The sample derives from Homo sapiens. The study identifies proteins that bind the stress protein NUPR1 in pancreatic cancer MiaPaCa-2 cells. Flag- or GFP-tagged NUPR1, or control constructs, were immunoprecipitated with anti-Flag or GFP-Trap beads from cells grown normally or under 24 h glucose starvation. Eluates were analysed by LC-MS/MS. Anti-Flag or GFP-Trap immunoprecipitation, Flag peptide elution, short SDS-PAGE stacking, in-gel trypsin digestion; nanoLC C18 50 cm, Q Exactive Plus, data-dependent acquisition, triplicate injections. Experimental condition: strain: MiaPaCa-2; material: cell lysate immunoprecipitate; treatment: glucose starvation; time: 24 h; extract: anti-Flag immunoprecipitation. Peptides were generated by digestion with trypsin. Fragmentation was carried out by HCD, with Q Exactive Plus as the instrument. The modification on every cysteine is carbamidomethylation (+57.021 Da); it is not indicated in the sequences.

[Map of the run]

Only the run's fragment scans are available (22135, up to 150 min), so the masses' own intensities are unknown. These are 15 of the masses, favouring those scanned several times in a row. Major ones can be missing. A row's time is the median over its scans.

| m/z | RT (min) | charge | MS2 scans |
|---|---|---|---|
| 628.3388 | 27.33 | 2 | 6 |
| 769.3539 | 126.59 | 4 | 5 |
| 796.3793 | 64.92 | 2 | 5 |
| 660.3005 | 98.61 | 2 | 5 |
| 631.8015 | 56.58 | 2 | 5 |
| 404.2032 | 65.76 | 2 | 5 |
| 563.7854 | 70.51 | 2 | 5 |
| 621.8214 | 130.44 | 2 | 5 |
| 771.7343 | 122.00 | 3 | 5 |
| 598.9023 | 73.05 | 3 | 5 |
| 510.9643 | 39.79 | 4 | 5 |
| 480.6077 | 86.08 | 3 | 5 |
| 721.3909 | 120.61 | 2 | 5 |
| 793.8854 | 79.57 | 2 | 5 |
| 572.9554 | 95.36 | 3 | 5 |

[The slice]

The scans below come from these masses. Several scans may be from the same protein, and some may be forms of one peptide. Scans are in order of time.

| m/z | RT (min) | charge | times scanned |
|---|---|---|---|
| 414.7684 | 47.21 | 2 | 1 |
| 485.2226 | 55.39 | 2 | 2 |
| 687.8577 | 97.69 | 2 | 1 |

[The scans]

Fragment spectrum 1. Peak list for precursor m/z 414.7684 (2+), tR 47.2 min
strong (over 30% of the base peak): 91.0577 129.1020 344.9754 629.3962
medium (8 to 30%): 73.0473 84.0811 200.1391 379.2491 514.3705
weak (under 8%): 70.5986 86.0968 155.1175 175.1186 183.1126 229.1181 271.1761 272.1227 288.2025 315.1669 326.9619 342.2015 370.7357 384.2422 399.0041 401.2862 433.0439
Candidate peptides:
  AKDLILR 99%
Protein: Serine/threonine-protein kinase 38 (STK38, Q15208) (or a close relative)
Identified fragments: y1 (175.1186); y2 (288.2025); y3 (401.2862); y4 (514.3705); y5 (629.3962); y6²⁺ (379.2491); b2 (200.1391); b3 (315.1669); y6-NH3²⁺ (370.7357); b2-NH3 (183.1126); int. DLI (342.2015); K-NH3 immonium (84.0811); L/I immonium (86.0968)

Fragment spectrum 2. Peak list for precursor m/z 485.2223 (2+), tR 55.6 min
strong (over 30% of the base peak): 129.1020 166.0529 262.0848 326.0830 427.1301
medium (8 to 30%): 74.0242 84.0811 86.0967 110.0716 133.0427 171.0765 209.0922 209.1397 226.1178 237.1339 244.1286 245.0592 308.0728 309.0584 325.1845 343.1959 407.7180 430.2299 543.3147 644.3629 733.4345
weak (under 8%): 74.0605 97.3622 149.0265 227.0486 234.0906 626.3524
Candidate peptides:
  DKVSLTCM(ox) 99%
Identified fragments: y1 (166.0529); y2 (326.0830); y3 (427.1301); b2 (244.1286); b3 (343.1959); b4 (430.2299); b5 (543.3147); b6 (644.3629); y2-CH4SO (262.0848); y2-H2O (308.0728); b2-H2O (226.1178); b3-H2O (325.1845); b6-H2O (626.3524); T immonium (74.0605); K-NH3 immonium (84.0811); L/I immonium (86.0967); C(cam) immonium (133.0427)

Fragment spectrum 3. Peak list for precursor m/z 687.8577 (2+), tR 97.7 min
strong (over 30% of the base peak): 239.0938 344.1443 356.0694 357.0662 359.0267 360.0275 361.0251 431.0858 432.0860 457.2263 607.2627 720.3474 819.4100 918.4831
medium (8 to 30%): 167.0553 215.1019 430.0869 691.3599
Candidate peptides:
  VDEIVVLSGDNSK 99%
Protein: Flotillin-2 (FLOT2, Q14254)
Identified fragments: y6 (607.2627); y7 (720.3474); y8 (819.4100); y9 (918.4831); b2 (215.1019); b3 (344.1443); b4 (457.2263)

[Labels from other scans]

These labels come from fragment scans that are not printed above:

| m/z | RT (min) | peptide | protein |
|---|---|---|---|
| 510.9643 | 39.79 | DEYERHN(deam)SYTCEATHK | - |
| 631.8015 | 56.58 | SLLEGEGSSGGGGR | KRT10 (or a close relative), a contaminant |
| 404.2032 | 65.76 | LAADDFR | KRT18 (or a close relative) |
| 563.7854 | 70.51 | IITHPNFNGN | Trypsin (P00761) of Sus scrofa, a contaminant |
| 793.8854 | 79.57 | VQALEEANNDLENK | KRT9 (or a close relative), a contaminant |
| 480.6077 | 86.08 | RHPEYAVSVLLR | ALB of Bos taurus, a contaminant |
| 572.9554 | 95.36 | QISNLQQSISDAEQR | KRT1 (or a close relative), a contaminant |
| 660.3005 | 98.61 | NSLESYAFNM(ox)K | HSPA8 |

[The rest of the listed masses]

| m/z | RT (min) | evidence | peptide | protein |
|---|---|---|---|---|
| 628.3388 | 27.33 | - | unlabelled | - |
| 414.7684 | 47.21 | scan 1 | AKDLILR | STK38 (or a close relative) |
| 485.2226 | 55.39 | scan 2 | DKVSLTCM(ox) | - |
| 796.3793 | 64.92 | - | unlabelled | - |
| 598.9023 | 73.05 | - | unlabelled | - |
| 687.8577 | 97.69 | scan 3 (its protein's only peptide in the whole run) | VDEIVVLSGDNSK | FLOT2 (rests on one peptide) |
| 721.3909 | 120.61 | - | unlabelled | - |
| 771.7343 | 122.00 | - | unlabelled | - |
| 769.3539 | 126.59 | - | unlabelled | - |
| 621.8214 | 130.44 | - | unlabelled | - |